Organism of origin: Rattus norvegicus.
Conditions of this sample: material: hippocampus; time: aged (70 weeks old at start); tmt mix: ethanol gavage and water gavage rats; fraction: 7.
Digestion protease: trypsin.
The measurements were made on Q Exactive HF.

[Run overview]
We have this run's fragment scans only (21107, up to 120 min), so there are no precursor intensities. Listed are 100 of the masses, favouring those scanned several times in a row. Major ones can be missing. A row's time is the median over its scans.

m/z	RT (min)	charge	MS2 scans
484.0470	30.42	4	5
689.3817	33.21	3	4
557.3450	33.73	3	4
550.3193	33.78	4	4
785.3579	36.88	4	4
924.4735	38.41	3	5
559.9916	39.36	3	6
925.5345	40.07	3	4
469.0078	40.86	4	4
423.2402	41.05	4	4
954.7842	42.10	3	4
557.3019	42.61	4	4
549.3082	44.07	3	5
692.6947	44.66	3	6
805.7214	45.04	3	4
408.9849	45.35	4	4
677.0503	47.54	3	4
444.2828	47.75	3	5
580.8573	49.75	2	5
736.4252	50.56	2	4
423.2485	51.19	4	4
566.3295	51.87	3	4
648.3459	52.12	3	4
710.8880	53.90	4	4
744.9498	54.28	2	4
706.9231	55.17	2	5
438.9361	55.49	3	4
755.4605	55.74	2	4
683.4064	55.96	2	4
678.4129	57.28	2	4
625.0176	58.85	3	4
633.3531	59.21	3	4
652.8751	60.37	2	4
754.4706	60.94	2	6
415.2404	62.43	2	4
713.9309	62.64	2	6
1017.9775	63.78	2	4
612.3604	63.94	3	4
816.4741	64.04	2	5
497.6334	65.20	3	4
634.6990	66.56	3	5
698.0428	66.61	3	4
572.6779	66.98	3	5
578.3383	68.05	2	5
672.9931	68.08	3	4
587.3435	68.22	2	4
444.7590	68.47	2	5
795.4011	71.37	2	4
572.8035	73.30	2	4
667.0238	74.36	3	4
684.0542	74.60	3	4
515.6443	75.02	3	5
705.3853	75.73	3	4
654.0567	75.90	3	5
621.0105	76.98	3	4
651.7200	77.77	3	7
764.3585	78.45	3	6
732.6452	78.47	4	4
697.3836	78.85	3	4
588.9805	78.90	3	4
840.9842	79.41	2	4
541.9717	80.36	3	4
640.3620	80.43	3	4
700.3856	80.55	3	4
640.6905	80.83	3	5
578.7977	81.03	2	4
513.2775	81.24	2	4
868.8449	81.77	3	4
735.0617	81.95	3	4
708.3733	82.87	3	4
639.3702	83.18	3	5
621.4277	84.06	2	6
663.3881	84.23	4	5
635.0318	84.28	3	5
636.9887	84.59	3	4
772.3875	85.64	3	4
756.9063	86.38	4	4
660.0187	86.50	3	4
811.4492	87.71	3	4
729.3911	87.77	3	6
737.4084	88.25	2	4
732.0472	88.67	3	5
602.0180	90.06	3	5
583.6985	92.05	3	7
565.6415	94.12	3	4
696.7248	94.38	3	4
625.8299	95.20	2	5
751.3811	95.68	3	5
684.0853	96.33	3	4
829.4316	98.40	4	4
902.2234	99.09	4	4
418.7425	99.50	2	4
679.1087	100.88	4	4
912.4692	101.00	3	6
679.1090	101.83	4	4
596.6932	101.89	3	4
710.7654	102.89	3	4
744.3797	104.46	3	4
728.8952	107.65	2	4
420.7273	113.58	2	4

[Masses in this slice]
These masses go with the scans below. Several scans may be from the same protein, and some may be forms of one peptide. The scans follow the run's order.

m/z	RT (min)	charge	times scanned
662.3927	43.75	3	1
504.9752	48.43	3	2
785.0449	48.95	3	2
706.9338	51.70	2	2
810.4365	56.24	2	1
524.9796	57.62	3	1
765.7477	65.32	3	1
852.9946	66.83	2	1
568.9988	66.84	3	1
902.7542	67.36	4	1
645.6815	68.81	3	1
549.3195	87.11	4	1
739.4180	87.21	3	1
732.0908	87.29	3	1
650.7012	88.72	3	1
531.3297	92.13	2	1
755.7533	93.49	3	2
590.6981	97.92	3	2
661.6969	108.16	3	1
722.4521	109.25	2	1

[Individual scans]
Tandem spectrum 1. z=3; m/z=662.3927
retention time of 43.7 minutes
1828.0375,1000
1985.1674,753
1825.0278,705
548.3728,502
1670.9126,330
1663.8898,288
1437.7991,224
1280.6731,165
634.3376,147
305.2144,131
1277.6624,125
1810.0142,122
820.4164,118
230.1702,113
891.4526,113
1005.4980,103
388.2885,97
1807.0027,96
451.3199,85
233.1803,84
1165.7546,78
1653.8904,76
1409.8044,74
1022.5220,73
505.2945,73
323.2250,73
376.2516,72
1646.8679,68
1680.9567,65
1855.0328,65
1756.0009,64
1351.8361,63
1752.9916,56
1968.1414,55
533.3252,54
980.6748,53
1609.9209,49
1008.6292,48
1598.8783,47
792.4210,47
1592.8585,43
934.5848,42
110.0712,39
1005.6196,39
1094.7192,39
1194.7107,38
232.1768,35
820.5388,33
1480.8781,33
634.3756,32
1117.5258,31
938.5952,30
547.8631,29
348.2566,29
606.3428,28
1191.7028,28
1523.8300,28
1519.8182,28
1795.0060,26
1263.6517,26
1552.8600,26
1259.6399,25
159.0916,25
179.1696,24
Ions assigned:
m/z 159.0916: imm. W
m/z 305.2144: tag ion
m/z 348.2566: a1
m/z 376.2516: b1
m/z 451.3199: y1
m/z 505.2945: b2
m/z 547.8631: y4^2
m/z 548.3728: y2
m/z 606.3428: a3
m/z 634.3376: b3
m/z 792.4210: a4
m/z 820.4164: b4
m/z 891.4526: b5
m/z 980.6748: y3
m/z 1005.4980: b6
m/z 1094.7192: y4
m/z 1165.7546: y5
m/z 1351.8361: y6
m/z 1409.8044: a7
m/z 1437.7991: b7
m/z 1480.8781: y7
m/z 1609.9209: y8
m/z 1985.1674: precursor
Ranking:
  [TMTpro]-AEEWANK[TMTpro]PK[TMTpro] (0.99)
Source protein: Probable E3 ubiquitin-protein ligase IRF2BPL (Irf2bpl, Q5EIC4)

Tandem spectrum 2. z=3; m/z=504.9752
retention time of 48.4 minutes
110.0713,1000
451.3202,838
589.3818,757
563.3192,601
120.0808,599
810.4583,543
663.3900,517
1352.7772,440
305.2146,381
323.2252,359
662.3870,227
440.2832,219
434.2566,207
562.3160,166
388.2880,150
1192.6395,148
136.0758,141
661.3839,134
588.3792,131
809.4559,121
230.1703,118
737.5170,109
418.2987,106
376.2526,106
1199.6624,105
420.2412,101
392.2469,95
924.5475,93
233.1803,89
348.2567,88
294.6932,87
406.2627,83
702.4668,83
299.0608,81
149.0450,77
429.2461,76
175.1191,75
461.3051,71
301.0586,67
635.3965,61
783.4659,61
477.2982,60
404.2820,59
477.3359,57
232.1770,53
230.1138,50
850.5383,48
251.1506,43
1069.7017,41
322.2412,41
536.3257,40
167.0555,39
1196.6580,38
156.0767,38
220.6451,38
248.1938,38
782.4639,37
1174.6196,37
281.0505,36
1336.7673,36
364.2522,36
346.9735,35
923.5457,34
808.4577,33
Ions assigned: none made
Ranking: no peptide assigned

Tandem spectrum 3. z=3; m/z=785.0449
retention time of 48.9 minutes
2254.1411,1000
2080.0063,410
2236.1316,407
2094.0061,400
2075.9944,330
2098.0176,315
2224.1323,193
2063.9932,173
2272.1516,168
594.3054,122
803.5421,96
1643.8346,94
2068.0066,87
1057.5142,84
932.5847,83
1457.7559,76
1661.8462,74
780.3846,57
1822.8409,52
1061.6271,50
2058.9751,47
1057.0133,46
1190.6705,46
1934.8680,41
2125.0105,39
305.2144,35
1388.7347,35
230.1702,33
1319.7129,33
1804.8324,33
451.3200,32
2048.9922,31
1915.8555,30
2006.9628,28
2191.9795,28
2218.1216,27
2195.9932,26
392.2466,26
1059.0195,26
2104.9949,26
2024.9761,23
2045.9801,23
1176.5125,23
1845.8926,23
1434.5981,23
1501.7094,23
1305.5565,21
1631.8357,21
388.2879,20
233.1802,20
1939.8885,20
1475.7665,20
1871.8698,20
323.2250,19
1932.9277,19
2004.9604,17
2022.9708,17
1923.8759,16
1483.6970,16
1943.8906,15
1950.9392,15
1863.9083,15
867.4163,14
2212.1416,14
Ions assigned:
m/z 305.2144: tag ion
m/z 392.2466: b1
m/z 451.3200: y1
m/z 594.3054: b3
m/z 780.3846: b4
m/z 803.5421: y4
m/z 867.4163: b5
m/z 932.5847: y5
m/z 1061.6271: y6
m/z 1190.6705: y7
m/z 1319.7129: y8
m/z 1388.7347: y9-H3PO4
m/z 1475.7665: y10-H3PO4
m/z 1661.8462: y11-H3PO4
m/z 1804.8324: b13-H3PO4
m/z 1863.9083: y13-H3PO4
Ranking:
  [TMTpro]-SSDWSS[Phospho]EEEEPVRK[TMTpro] (0.85)
Source protein: Atlastin-1 (Atl1, Q6PST4)

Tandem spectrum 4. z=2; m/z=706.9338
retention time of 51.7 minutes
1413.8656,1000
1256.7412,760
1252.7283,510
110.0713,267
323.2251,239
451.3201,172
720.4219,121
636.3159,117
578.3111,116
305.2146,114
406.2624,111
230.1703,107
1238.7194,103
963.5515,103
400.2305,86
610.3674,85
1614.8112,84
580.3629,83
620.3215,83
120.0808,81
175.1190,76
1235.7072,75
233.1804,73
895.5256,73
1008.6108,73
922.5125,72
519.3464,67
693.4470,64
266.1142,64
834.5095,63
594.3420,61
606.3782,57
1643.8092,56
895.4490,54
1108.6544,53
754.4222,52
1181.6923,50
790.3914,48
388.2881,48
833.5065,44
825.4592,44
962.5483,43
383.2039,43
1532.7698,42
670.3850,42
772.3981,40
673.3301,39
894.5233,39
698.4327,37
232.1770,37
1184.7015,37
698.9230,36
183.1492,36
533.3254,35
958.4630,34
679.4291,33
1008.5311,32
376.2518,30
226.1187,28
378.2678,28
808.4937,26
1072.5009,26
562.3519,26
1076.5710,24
Ions assigned:
m/z 305.2146: tag ion
m/z 378.2678: a1
m/z 406.2624: b1
m/z 451.3201: y1
m/z 519.3464: b2
m/z 562.3519: y2-H2O
m/z 580.3629: y2
m/z 606.3782: b3
m/z 693.4470: y3
m/z 720.4219: b4
m/z 833.5065: b5
m/z 894.5233: y5
m/z 962.5483: b6
Ranking:
  [TMTpro]-TLSNLEK[TMTpro] (0.90)
Source protein: Coiled-coil domain-containing protein 22 (Ccdc22, P86182)

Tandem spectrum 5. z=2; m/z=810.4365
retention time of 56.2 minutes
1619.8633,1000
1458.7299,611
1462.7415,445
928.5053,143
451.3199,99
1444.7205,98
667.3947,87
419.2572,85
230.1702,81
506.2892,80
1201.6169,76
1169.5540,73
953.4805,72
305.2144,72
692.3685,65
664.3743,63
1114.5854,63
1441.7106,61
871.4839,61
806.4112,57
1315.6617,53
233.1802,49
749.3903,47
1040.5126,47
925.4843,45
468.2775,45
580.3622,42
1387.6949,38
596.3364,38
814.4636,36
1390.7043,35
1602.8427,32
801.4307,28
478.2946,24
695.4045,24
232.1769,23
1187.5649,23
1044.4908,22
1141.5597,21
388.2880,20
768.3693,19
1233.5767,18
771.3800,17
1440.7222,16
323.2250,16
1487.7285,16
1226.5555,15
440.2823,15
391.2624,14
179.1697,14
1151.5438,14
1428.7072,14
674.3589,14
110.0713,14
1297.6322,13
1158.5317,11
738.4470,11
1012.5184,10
Ions assigned:
m/z 305.2144: tag ion
m/z 391.2624: a1
m/z 419.2572: b1
m/z 451.3199: y1
m/z 478.2946: a2
m/z 506.2892: b2
m/z 580.3622: y2
m/z 664.3743: a3
m/z 667.3947: y3
m/z 674.3589: b3-H2O
m/z 692.3685: b3
m/z 749.3903: b4
m/z 801.4307: precursor-H2O^2
m/z 806.4112: b5
m/z 814.4636: y4
m/z 871.4839: y5
m/z 925.4843: a6
m/z 928.5053: y6
m/z 953.4805: b6
m/z 1012.5184: a7
m/z 1040.5126: b7
m/z 1114.5854: y7
m/z 1141.5597: a8
m/z 1151.5438: b8-H2O
m/z 1169.5540: b8
m/z 1201.6169: y8
m/z 1619.8633: precursor
Ranking:
  [TMTpro]-NSWGGFSEK[TMTpro] (0.99)
Source protein: Atlastin-1 (Atl1, Q6PST4)

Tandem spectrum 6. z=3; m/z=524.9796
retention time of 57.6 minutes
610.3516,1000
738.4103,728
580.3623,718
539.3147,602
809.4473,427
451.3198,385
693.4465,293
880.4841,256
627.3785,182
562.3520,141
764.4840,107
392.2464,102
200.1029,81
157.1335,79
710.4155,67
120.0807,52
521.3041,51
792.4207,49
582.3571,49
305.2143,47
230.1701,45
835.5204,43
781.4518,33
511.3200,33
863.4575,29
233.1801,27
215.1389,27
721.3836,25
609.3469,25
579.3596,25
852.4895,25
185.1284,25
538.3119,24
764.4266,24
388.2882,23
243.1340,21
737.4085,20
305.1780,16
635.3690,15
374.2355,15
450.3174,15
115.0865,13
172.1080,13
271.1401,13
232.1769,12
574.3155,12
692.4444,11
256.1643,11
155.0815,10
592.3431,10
Ions assigned:
m/z 120.0807: imm. F
m/z 157.1335: internal AI-CO
m/z 172.1080: internal AQ-CO
m/z 185.1284: internal AI
m/z 200.1029: internal AQ
m/z 215.1389: internal IE-CO
m/z 243.1340: internal IE
m/z 256.1643: internal AAI
m/z 271.1401: internal AQA
m/z 305.2143: tag ion
m/z 374.2355: y4-NH3^2
m/z 392.2464: b1
m/z 451.3198: y1
m/z 511.3200: a2
m/z 521.3041: b2-H2O
m/z 539.3147: b2
m/z 562.3520: y2-H2O
m/z 580.3623: y2
m/z 582.3571: a3
m/z 592.3431: b3-H2O
m/z 610.3516: b3
m/z 693.4465: y3
m/z 710.4155: a4
m/z 721.3836: b4-NH3
m/z 738.4103: b4
m/z 764.4840: y4
m/z 781.4518: a5
m/z 792.4207: b5-NH3
m/z 809.4473: b5
m/z 835.5204: y5
m/z 852.4895: a6
m/z 863.4575: b6-NH3
m/z 880.4841: b6
Ranking:
  [TMTpro]-SFAQAAIEK[TMTpro] (0.99)
Source protein: Isoleucine--tRNA ligase, mitochondrial (Iars2, A0A0G2K261)

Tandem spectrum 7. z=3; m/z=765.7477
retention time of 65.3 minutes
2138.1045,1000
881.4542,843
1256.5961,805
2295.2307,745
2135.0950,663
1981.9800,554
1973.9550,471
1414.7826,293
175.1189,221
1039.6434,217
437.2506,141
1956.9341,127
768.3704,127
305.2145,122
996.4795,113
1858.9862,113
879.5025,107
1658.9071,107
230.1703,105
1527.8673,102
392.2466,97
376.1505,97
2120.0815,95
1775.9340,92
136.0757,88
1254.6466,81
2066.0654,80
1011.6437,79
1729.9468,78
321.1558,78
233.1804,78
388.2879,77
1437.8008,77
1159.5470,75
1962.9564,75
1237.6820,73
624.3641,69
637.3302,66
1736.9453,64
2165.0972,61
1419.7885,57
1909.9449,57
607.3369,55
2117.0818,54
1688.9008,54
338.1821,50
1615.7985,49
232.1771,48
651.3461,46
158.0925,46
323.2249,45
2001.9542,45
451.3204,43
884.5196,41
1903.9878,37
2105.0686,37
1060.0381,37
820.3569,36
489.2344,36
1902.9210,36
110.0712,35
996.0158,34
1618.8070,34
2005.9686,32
Ions assigned:
m/z 136.0757: imm. Y
m/z 158.0925: y1-NH3
m/z 175.1189: y1
m/z 305.2145: tag ion
m/z 321.1558: y2-NH3
m/z 338.1821: y2
m/z 376.1505: internal PYD
m/z 392.2466: b1
m/z 437.2506: y3
m/z 489.2344: internal PYDI
m/z 607.3369: b3
m/z 637.3302: y5
m/z 768.3704: y6
m/z 881.4542: y7
m/z 996.4795: y8
m/z 1011.6437: a4
m/z 1039.6434: b4
m/z 1159.5470: y9
m/z 1256.5961: y10
m/z 1414.7826: b7
m/z 1527.8673: b8
m/z 1658.9071: b9
m/z 1688.9008: y11
m/z 1729.9468: b10
m/z 1775.9340: y12
m/z 1858.9862: b11
m/z 1903.9878: y13
m/z 2295.2307: precursor
Ranking:
  [TMTpro]-SQSK[TMTpro]PYDIMAEVYR (0.99)
Source protein: 5'-AMP-activated protein kinase catalytic subunit alpha-2 (Prkaa2, Q09137)

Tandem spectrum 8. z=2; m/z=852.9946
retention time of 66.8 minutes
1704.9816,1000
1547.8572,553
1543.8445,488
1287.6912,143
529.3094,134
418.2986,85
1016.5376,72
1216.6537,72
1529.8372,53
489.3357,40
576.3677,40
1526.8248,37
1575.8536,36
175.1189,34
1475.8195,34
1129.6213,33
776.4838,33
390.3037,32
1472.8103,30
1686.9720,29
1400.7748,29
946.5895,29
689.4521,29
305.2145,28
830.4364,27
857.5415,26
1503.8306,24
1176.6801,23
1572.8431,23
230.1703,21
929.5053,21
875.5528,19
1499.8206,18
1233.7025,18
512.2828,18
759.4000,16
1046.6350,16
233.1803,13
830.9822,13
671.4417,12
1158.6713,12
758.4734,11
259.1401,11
Ions assigned:
m/z 175.1189: y1
m/z 259.1401: y2-NH3
m/z 305.2145: tag ion
m/z 390.3037: a1
m/z 418.2986: b1
m/z 489.3357: b2
m/z 512.2828: y5-NH3
m/z 529.3094: y5
m/z 576.3677: b3
m/z 671.4417: b4-H2O
m/z 689.4521: b4
m/z 758.4734: b5-H2O
m/z 759.4000: y7
m/z 776.4838: b5
m/z 830.4364: y8
m/z 857.5415: b6-H2O
m/z 875.5528: b6
m/z 929.5053: y9
m/z 946.5895: b7
m/z 1016.5376: y10
m/z 1129.6213: y11
m/z 1158.6713: b9-H2O
m/z 1176.6801: b9
m/z 1216.6537: y12
m/z 1233.7025: b10
m/z 1287.6912: y13
m/z 1704.9816: precursor
Ranking:
  [TMTpro]-LASISVATEGPVTR (0.99)
Source protein: Cortactin-binding protein 2 (Cttnbp2, Q2IBD4)

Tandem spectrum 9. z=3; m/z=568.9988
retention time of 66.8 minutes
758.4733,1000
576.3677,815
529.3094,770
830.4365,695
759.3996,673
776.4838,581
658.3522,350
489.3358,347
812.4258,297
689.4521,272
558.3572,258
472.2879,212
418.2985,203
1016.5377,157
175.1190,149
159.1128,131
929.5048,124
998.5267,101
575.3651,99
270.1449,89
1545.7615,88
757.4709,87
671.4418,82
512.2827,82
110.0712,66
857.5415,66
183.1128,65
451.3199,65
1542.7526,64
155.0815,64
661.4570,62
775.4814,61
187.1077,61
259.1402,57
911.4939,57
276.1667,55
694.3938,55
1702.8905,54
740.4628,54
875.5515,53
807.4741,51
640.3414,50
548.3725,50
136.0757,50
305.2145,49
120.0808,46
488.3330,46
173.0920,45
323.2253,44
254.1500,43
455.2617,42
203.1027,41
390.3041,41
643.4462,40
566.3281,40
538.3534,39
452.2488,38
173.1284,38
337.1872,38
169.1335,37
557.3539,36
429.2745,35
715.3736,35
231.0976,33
Same neutral mass as scan 8, at another charge and at about the same time. Shared peaks include that scan's b5, b6, y1, y5, y7, y8, y9 and y10.
Ions assigned:
m/z 155.0815: internal GP
m/z 159.1128: internal SV-CO
m/z 173.0920: internal AT
m/z 175.1190: y1
m/z 187.1077: internal SV
m/z 203.1027: internal TE-CO
m/z 231.0976: internal TE
m/z 254.1500: internal GPV
m/z 259.1402: y2-NH3
m/z 276.1667: y2
m/z 305.2145: tag ion
m/z 390.3041: a1
m/z 418.2985: b1
m/z 455.2617: y4-NH3
m/z 472.2879: y4
m/z 489.3358: b2
m/z 512.2827: y5-NH3
m/z 529.3094: y5
m/z 548.3725: a3
m/z 558.3572: b3-H2O
m/z 576.3677: b3
m/z 640.3414: y6-H2O
m/z 658.3522: y6
m/z 661.4570: a4
m/z 671.4418: b4-H2O
m/z 689.4521: b4
m/z 758.4733: b5-H2O
m/z 759.3996: y7
m/z 776.4838: b5
m/z 812.4258: y8-H2O
m/z 830.4365: y8
m/z 857.5415: b6-H2O
m/z 875.5515: b6
m/z 911.4939: y9-H2O
m/z 929.5048: y9
m/z 998.5267: y10-H2O
m/z 1016.5377: y10
Ranking:
  [TMTpro]-LASISVATEGPVTR (0.99)
Source protein: Cortactin-binding protein 2 (Cttnbp2, Q2IBD4)

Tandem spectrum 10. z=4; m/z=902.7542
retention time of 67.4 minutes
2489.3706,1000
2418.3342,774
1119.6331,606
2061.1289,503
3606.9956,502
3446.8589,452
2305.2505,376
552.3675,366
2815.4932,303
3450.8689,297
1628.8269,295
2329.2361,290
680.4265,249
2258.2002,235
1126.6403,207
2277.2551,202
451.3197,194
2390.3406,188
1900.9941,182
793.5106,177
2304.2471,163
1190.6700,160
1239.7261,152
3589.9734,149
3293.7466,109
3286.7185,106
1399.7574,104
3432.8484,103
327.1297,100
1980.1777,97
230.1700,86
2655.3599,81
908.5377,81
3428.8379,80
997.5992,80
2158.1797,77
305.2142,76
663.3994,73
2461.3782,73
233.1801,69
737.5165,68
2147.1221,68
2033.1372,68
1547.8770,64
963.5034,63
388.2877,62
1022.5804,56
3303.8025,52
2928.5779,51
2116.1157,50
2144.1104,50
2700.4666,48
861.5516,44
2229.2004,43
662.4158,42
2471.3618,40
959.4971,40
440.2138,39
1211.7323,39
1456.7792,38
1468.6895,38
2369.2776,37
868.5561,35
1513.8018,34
Ions assigned:
m/z 305.2142: tag ion
m/z 327.1297: internal PND
m/z 440.2138: internal PNDL
m/z 451.3197: y1
m/z 552.3675: y2
m/z 662.4158: y3-H2O
m/z 663.3994: y3-NH3
m/z 680.4265: y3
m/z 737.5165: b1
m/z 793.5106: y4
m/z 868.5561: b2
m/z 908.5377: y5
m/z 997.5992: b3
m/z 1022.5804: y6
m/z 1119.6331: y7
m/z 1126.6403: b4
m/z 1190.6700: y8
m/z 1211.7323: a5
m/z 1239.7261: b5
m/z 1399.7574: b6
m/z 1456.7792: b7
m/z 1513.8018: b8
m/z 1547.8770: y11
m/z 1628.8269: b9
m/z 1980.1777: y12
m/z 2033.1372: a10
m/z 2061.1289: b10
m/z 2158.1797: b11
m/z 2277.2551: a12
m/z 2305.2505: b12
m/z 2369.2776: y16
m/z 2390.3406: a13
m/z 2418.3342: b13
m/z 2461.3782: a14
m/z 2471.3618: b14-H2O
m/z 2489.3706: b14
m/z 2700.4666: b16
m/z 2815.4932: b17
m/z 2928.5779: b18
Ranking:
  [TMTpro]-K[TMTpro]MEEIC[Carbamidomethyl]GGDK[TMTpro]PFLAPNDLQTK[TMTpro] (0.99)
Source protein: Atlastin-1 (Atl1, Q6PST4)

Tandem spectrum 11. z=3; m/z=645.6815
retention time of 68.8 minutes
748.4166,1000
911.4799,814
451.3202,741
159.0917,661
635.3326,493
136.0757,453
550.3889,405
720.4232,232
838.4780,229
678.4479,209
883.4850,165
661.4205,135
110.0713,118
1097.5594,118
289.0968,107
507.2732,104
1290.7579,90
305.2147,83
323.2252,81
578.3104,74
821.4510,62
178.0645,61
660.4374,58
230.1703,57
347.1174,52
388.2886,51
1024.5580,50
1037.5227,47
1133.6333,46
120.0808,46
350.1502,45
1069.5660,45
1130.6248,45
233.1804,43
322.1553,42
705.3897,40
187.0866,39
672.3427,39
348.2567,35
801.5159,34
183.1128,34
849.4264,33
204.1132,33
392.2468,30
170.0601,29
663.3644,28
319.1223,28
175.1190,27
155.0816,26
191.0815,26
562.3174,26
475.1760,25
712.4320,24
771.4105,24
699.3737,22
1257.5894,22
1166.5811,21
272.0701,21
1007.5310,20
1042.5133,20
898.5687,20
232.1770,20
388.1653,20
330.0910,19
Ions assigned:
m/z 136.0757: imm. Y
m/z 159.0917: imm. W
m/z 289.0968: internal C[Carbamidomethyl]Q
m/z 305.2147: tag ion
m/z 319.1223: internal WC[Carbamidomethyl]-CO
m/z 322.1553: internal YW-CO
m/z 347.1174: internal WC[Carbamidomethyl]
m/z 350.1502: internal YW
m/z 388.1653: internal C[Carbamidomethyl]QV
m/z 392.2468: b1
m/z 451.3202: y1
m/z 475.1760: internal WC[Carbamidomethyl]Q
m/z 507.2732: b2
m/z 550.3889: y2
m/z 578.3104: b3
m/z 635.3326: b4
m/z 660.4374: y3-H2O
m/z 661.4205: y3-NH3
m/z 678.4479: y3
m/z 720.4232: a5
m/z 748.4166: b5
m/z 821.4510: y4-NH3
m/z 838.4780: y4
m/z 883.4850: a6
m/z 911.4799: b6
m/z 1007.5310: y5-NH3
m/z 1024.5580: y5
m/z 1069.5660: a7
m/z 1097.5594: b7
m/z 1257.5894: b8
Ranking:
  [TMTpro]-SDAGLYWC[Carbamidomethyl]QVK[TMTpro] (0.99)
Source protein: Tyrosine-protein kinase receptor TYRO3 (Tyro3, P55146)

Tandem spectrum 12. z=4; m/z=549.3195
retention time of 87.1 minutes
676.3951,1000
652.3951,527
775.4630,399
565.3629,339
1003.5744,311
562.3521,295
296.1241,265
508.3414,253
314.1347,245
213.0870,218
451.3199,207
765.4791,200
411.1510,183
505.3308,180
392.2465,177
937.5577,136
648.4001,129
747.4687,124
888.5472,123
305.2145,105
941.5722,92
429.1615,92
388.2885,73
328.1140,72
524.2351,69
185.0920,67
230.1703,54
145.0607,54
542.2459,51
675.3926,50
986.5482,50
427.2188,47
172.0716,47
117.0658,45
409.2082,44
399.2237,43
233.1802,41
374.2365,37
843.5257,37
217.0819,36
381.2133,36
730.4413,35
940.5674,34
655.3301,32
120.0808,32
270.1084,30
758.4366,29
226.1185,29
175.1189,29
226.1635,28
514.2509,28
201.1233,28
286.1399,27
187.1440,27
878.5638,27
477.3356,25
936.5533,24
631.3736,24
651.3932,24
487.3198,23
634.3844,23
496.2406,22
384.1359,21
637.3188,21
Ions assigned:
m/z 117.0658: internal SG-CO
m/z 145.0607: internal SG
m/z 172.0716: internal GN
m/z 185.0920: internal DP-CO
m/z 201.1233: internal IS
m/z 213.0870: internal DP
m/z 217.0819: internal DT
m/z 226.1635: y1^2
m/z 296.1241: internal PDT-H2O
m/z 305.2145: tag ion
m/z 314.1347: internal PDT
m/z 328.1140: internal DPD
m/z 374.2365: y5-H2O^2
m/z 392.2465: b1
m/z 427.2188: internal PDTI
m/z 429.1615: internal DPDT
m/z 451.3199: y1
m/z 477.3356: a2
m/z 487.3198: b2-H2O
m/z 505.3308: b2
m/z 508.3414: y2
m/z 562.3521: b3
m/z 565.3629: y3
m/z 634.3844: y4-H2O
m/z 648.4001: a4
m/z 652.3951: y4
m/z 676.3951: b4
m/z 747.4687: y5-H2O
m/z 758.4366: b5-NH3
m/z 765.4791: y5
m/z 775.4630: b5
m/z 878.5638: y6
m/z 888.5472: b6
m/z 986.5482: b7-NH3
m/z 1003.5744: b7
Ranking:
  [TMTpro]-SLGNVIDPDTIISGGK[TMTpro] (0.99)
Source protein: Isoleucine--tRNA ligase, mitochondrial (Iars2, A0A0G2K261)

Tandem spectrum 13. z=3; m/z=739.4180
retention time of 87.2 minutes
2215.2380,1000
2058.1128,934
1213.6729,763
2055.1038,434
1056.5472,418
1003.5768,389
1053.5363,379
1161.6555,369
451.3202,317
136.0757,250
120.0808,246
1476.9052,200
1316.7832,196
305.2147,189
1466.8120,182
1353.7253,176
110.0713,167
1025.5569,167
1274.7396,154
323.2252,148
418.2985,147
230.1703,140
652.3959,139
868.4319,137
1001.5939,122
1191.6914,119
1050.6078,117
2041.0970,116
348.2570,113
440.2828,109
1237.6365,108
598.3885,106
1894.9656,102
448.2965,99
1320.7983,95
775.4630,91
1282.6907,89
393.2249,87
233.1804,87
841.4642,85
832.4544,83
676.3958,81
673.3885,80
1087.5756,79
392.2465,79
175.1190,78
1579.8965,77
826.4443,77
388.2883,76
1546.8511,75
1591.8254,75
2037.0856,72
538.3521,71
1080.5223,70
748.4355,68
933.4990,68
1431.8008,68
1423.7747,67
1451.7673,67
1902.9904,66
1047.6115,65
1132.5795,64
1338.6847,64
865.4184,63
Against scan 12, the neutral mass is about 21.98 Da heavier. The peaks in common include scan 12's b1, b4, b5, b7, y1 and y4.
Ions assigned:
m/z 305.2147: tag ion
m/z 392.2465: b1
m/z 451.3202: y1
m/z 652.3959: y4
m/z 676.3958: b4
m/z 775.4630: b5
m/z 1003.5768: b7
m/z 1213.6729: y9
m/z 1237.6365: b9
m/z 1338.6847: b10
m/z 1423.7747: y11-H2O
m/z 1451.7673: b11
m/z 1546.8511: b12-H2O
Ranking:
  [TMTpro]-SLGNVIDPDTIISGGK[TMTpro] plus a sodium ion in place of a proton (+21.982 Da), site not determined (0.90)
Source protein: Isoleucine--tRNA ligase, mitochondrial (Iars2, A0A0G2K261)

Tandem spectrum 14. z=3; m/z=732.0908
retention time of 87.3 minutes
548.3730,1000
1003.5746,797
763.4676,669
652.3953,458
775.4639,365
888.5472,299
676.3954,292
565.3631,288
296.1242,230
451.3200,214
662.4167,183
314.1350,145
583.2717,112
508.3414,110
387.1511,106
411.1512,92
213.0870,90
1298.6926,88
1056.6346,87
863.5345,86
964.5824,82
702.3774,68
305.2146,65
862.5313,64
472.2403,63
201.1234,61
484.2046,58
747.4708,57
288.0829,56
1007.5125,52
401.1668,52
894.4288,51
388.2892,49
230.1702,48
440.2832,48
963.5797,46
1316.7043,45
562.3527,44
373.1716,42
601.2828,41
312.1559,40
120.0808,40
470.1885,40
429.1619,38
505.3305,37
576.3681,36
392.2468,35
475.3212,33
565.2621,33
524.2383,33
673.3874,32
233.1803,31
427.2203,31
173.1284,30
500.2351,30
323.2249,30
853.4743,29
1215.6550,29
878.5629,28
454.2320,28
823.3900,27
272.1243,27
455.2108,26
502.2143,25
The same neutral mass as scan 12, in a different charge state and at about the same time. Shared peaks include scan 12's b5, b6, b7, y1, y2, y3, y4 and y6.
Ions assigned:
m/z 173.1284: internal IS-CO
m/z 201.1234: internal IS
m/z 213.0870: internal DP
m/z 296.1242: internal PDT-H2O
m/z 305.2146: tag ion
m/z 314.1350: internal PDT
m/z 392.2468: b1
m/z 427.2203: internal PDTI
m/z 429.1619: internal DPDT
m/z 451.3200: y1
m/z 505.3305: b2
m/z 508.3414: y2
m/z 562.3527: b3
m/z 565.3631: y3
m/z 652.3953: y4
m/z 676.3954: b4
m/z 747.4708: y5-H2O
m/z 775.4639: b5
m/z 878.5629: y6
m/z 888.5472: b6
m/z 1003.5746: b7
m/z 1215.6550: b9
m/z 1298.6926: b10-H2O
m/z 1316.7043: b10
Ranking:
  [TMTpro]-SLGNVIDPDTIISGGK[TMTpro] (0.99)
Source protein: Isoleucine--tRNA ligase, mitochondrial (Iars2, A0A0G2K261)

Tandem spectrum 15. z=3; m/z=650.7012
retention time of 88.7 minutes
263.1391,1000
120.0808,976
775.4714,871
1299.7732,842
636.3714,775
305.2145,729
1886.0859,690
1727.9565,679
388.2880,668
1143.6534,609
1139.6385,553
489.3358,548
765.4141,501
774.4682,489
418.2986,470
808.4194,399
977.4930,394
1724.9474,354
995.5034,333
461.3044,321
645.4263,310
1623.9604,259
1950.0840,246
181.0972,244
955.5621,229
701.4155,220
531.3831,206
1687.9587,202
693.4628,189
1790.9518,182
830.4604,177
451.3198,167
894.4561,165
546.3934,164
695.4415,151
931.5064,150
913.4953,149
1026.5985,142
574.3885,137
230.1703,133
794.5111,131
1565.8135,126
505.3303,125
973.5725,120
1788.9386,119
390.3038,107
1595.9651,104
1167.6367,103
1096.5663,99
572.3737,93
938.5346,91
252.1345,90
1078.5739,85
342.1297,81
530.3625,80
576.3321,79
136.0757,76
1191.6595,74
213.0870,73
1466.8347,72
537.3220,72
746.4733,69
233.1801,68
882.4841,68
Ions assigned:
m/z 120.0808: imm. F
m/z 263.1391: y2
m/z 305.2145: tag ion
m/z 390.3038: a1
m/z 418.2986: b1
m/z 489.3358: b2
m/z 572.3737: b3-CH4SO
m/z 636.3714: b3
m/z 693.4628: internal FLK[TMTpro]
m/z 695.4415: y3
m/z 701.4155: b4-CH4SO
m/z 765.4141: b4
m/z 794.5111: internal TFLK[TMTpro]
m/z 830.4604: b5-CH4SO
m/z 894.4561: b5
m/z 931.5064: b6-CH4SO
m/z 977.4930: b6-H2O
m/z 995.5034: b6
m/z 1078.5739: b7-CH4SO
m/z 1191.6595: b8-CH4SO
m/z 1623.9604: b9-CH4SO
m/z 1687.9587: b9
m/z 1950.0840: precursor
Ranking:
  [TMTpro]-LAM[Oxidation]EETFLK[TMTpro]PF (0.99)
Source protein: Atlastin-1 (Atl1, Q6PST4)

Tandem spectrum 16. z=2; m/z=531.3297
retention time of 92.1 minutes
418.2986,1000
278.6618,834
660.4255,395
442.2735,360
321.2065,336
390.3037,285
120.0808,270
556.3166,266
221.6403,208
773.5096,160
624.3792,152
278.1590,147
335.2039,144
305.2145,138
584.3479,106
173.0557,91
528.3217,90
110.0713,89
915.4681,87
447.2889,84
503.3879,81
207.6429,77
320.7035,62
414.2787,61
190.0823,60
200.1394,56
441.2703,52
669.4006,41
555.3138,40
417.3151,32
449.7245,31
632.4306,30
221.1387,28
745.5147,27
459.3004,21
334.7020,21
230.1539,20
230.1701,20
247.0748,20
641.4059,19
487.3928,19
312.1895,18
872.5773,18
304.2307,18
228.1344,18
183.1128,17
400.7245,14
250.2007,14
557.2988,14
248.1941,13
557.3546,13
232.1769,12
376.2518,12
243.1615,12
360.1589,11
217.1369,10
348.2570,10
Ions assigned:
m/z 173.0557: y2-NH3
m/z 190.0823: y2
m/z 305.2145: tag ion
m/z 390.3037: a1
m/z 418.2986: b1
m/z 503.3879: a2
m/z 632.4306: a3
m/z 660.4255: b3
m/z 745.5147: a4
m/z 773.5096: b4
m/z 872.5773: b5
Ranking:
  [TMTpro]-ILEIVGN (0.85)
Source protein: Coiled-coil domain-containing protein 22 (Ccdc22, P86182)

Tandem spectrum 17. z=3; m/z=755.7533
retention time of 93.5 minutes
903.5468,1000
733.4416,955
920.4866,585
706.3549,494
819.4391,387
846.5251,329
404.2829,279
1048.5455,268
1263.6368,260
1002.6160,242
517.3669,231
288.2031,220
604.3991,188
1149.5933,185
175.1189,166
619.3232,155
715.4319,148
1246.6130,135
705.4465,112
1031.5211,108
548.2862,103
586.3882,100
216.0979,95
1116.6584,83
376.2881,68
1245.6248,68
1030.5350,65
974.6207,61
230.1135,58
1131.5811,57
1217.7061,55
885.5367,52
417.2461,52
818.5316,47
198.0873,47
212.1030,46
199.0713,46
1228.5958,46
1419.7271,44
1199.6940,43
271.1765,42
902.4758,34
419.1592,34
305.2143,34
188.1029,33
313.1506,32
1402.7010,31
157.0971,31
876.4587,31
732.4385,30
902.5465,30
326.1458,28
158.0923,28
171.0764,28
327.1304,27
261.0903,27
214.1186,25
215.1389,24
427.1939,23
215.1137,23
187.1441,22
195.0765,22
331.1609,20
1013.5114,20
Ions assigned:
m/z 157.0971: internal GV
m/z 158.0923: y1-NH3
m/z 175.1189: y1
m/z 187.1441: internal TL-CO
m/z 188.1029: internal NT-CO
m/z 198.0873: internal NT-H2O
m/z 212.1030: internal TQ-H2O
m/z 214.1186: internal VN
m/z 215.1389: internal TL
m/z 216.0979: internal NT
m/z 230.1135: internal TQ
m/z 261.0903: internal ME
m/z 271.1765: y2-NH3
m/z 288.2031: y2
m/z 305.2143: tag ion
m/z 313.1506: internal TQT-H2O
m/z 331.1609: internal TQT
m/z 376.2881: a1
m/z 404.2829: b1
m/z 417.2461: y3
m/z 419.1592: internal SAME
m/z 517.3669: b2
m/z 548.2862: y4
m/z 586.3882: b3-H2O
m/z 604.3991: b3
m/z 619.3232: y5
m/z 705.4465: a4
m/z 706.3549: y6
m/z 715.4319: b4-H2O
m/z 733.4416: b4
m/z 818.5316: a5
m/z 819.4391: y7
m/z 846.5251: b5
m/z 885.5367: b6-H2O
m/z 902.4758: y8-H2O
m/z 903.5468: b6
m/z 920.4866: y8
m/z 974.6207: a7
m/z 1002.6160: b7
m/z 1030.5350: y9-H2O
m/z 1031.5211: y9-NH3
m/z 1048.5455: y9
m/z 1116.6584: b8
m/z 1131.5811: y10-H2O
m/z 1149.5933: y10
m/z 1199.6940: b9-H2O
m/z 1217.7061: b9
m/z 1245.6248: y11-H2O
m/z 1246.6130: y11-NH3
m/z 1263.6368: y11
m/z 1402.7010: y13-NH3
m/z 1419.7271: y13
Ranking:
  [TMTpro]-VLSELGVNTQTLSAMEIR (0.99)
Source protein: Isoleucine--tRNA ligase, mitochondrial (Iars2, A0A0G2K261)

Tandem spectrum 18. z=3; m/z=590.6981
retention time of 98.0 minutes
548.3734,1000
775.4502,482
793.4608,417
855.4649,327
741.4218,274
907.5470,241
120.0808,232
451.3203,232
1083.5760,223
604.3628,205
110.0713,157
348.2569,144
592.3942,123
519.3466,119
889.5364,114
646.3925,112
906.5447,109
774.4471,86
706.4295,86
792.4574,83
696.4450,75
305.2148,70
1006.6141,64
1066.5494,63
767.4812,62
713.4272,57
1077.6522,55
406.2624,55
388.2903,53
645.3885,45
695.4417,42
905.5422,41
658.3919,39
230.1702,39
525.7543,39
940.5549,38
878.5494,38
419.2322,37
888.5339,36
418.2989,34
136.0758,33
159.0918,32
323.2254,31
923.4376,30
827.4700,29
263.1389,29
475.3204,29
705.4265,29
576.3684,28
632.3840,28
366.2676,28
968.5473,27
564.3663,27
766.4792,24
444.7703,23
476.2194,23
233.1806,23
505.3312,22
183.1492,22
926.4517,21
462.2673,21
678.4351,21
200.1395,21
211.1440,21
Ions assigned:
m/z 120.0808: imm. F
m/z 159.0918: imm. W
m/z 305.2148: tag ion
m/z 406.2624: b1
m/z 451.3203: y1
m/z 519.3466: b2
m/z 548.3734: y2
m/z 695.4417: y3
m/z 705.4265: b3
m/z 766.4792: y4
m/z 774.4471: b4-H2O
m/z 792.4574: b4
m/z 905.5422: b5
Ranking:
  [TMTpro]-TLWSLVAFPK[TMTpro] (0.99)
Source protein: Cullin-5 (Cul5, Q9JJ31)

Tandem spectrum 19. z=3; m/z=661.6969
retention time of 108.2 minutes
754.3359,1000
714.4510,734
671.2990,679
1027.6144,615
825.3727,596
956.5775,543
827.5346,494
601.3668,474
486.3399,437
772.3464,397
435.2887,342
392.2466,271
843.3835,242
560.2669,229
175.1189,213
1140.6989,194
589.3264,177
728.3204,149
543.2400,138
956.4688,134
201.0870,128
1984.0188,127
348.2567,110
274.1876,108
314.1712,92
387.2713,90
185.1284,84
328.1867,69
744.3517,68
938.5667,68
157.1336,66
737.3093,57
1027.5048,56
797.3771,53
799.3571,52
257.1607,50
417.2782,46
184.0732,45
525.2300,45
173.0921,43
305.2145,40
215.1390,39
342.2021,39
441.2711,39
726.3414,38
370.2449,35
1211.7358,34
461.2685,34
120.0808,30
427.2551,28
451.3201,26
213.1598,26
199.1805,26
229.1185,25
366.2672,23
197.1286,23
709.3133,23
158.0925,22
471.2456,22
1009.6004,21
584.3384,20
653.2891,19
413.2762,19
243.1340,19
Ions assigned:
m/z 157.1336: internal AL-CO
m/z 158.0925: y1-NH3
m/z 173.0921: internal TA
m/z 175.1189: y1
m/z 185.1284: internal AL
m/z 201.0870: internal AE
m/z 213.1598: internal VL
m/z 215.1390: internal EI-CO
m/z 229.1185: internal LD
m/z 243.1340: internal EI
m/z 257.1607: y2-NH3
m/z 274.1876: y2
m/z 305.2145: tag ion
m/z 314.1712: internal LAE
m/z 328.1867: internal LDV
m/z 342.2021: internal ILD
m/z 370.2449: y3-NH3
m/z 387.2713: y3
m/z 392.2466: b1
m/z 427.2551: internal LAEI
m/z 441.2711: internal ILDV
m/z 471.2456: internal EILD
m/z 486.3399: y4
m/z 525.2300: b2-H2O
m/z 543.2400: b2
m/z 584.3384: y5-NH3
m/z 601.3668: y5
m/z 653.2891: b3-H2O
m/z 671.2990: b3
m/z 714.4510: y6
m/z 744.3517: a4
m/z 754.3359: b4-H2O
m/z 772.3464: b4
m/z 825.3727: b5-H2O
m/z 827.5346: y7
m/z 843.3835: b5
m/z 938.5667: y8-H2O
m/z 956.4688: b6
m/z 956.5775: y8
m/z 1009.6004: y9-H2O
m/z 1027.5048: b7
m/z 1027.6144: y9
m/z 1140.6989: y10
m/z 1211.7358: y11
Ranking:
  [TMTpro]-SC[Trioxidation]QTALAEILDVLVR (0.90)
Source protein: Isoleucine--tRNA ligase, mitochondrial (Iars2, A0A0G2K261)

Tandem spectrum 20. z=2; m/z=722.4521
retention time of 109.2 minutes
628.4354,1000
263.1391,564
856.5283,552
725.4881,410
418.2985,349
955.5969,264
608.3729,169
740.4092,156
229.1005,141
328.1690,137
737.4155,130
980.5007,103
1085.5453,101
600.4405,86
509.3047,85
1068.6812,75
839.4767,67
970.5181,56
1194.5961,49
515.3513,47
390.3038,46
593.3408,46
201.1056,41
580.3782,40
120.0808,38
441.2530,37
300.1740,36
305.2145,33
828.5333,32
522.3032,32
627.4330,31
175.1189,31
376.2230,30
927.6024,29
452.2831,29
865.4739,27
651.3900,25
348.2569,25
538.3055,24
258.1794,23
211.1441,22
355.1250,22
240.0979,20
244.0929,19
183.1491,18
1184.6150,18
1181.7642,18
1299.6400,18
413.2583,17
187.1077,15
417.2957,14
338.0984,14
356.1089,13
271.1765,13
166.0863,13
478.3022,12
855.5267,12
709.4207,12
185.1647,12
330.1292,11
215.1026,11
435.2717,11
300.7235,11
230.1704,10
Ions assigned:
m/z 120.0808: imm. F
m/z 166.0863: y1
m/z 183.1491: internal PI-CO
m/z 201.1056: internal PM-CO
m/z 211.1441: internal PI
m/z 229.1005: internal PM
m/z 263.1391: y2
m/z 305.2145: tag ion
m/z 328.1690: internal PMV
m/z 376.2230: y3
m/z 390.3038: a1
m/z 418.2985: b1
m/z 441.2530: internal IPMV
m/z 515.3513: b2
m/z 538.3055: internal PIPMV
m/z 600.4405: a3
m/z 628.4354: b3
m/z 651.3900: internal PIPMVI
m/z 725.4881: b4
m/z 828.5333: a5
m/z 856.5283: b5
m/z 927.6024: a6
m/z 955.5969: b6
m/z 1068.6812: b7
m/z 1181.7642: b8
Ranking:
  [TMTpro]-LPIPMVILPF (0.99)
Source protein: Tyrosine-protein kinase receptor TYRO3 (Tyro3, P55146)

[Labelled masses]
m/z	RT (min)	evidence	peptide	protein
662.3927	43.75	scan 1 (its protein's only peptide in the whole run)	[TMTpro]-AEEWANK[TMTpro]PK[TMTpro]	Irf2bpl (rests on one peptide)
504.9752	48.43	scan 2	unassigned	-
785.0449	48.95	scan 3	[TMTpro]-SSDWSS[Phospho]EEEEPVRK[TMTpro]	Atl1
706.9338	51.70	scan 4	[TMTpro]-TLSNLEK[TMTpro]	Ccdc22
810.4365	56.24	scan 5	[TMTpro]-NSWGGFSEK[TMTpro]	Atl1
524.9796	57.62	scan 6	[TMTpro]-SFAQAAIEK[TMTpro]	Iars2
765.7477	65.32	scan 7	[TMTpro]-SQSK[TMTpro]PYDIMAEVYR	Prkaa2
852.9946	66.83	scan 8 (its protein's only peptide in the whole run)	[TMTpro]-LASISVATEGPVTR	Cttnbp2 (rests on one peptide)
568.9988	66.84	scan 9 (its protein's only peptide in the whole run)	[TMTpro]-LASISVATEGPVTR	Cttnbp2 (rests on one peptide)
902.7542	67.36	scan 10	[TMTpro]-K[TMTpro]MEEIC[Carbamidomethyl]GGDK[TMTpro]PFLAPNDLQTK[TMTpro]	Atl1
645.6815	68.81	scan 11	[TMTpro]-SDAGLYWC[Carbamidomethyl]QVK[TMTpro]	Tyro3
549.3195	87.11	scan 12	[TMTpro]-SLGNVIDPDTIISGGK[TMTpro]	Iars2
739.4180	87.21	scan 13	[TMTpro]-SLGNVIDPDTIISGGK[TMTpro] with a sodium ion in place of a proton (+21.982 Da); the site is not settled	Iars2
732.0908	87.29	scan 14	[TMTpro]-SLGNVIDPDTIISGGK[TMTpro]	Iars2
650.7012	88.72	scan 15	[TMTpro]-LAM[Oxidation]EETFLK[TMTpro]PF	Atl1
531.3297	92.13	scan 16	[TMTpro]-ILEIVGN	Ccdc22
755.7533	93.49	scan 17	[TMTpro]-VLSELGVNTQTLSAMEIR	Iars2
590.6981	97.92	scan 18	[TMTpro]-TLWSLVAFPK[TMTpro]	Cul5
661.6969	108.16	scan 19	[TMTpro]-SC[Trioxidation]QTALAEILDVLVR	Iars2
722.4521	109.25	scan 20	[TMTpro]-LPIPMVILPF	Tyro3

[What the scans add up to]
- Scans 3, 5, 10 and 15: 4 peptides of Atlastin-1 (Atl1, Q6PST4). These scans cover residues 9-31, 199-209 and 370-390 of its 558 residues.
- Scans 4 and 16: 2 peptides of Coiled-coil domain-containing protein 22 (Ccdc22, P86182). These scans cover residues 497-503 and 599-605 of its 627 residues.
- Scans 6, 12, 13, 14, 17 and 19: 4 peptides of Isoleucine--tRNA ligase, mitochondrial (Iars2, A0A0G2K261). These scans cover residues 164-181, 186-194, 668-683 and 818-832 of its 986 residues.
- Scans 11 and 20: 2 peptides of Tyrosine-protein kinase receptor TYRO3 (Tyro3, P55146). These scans cover residues 100-110 and 586-595 of its 880 residues.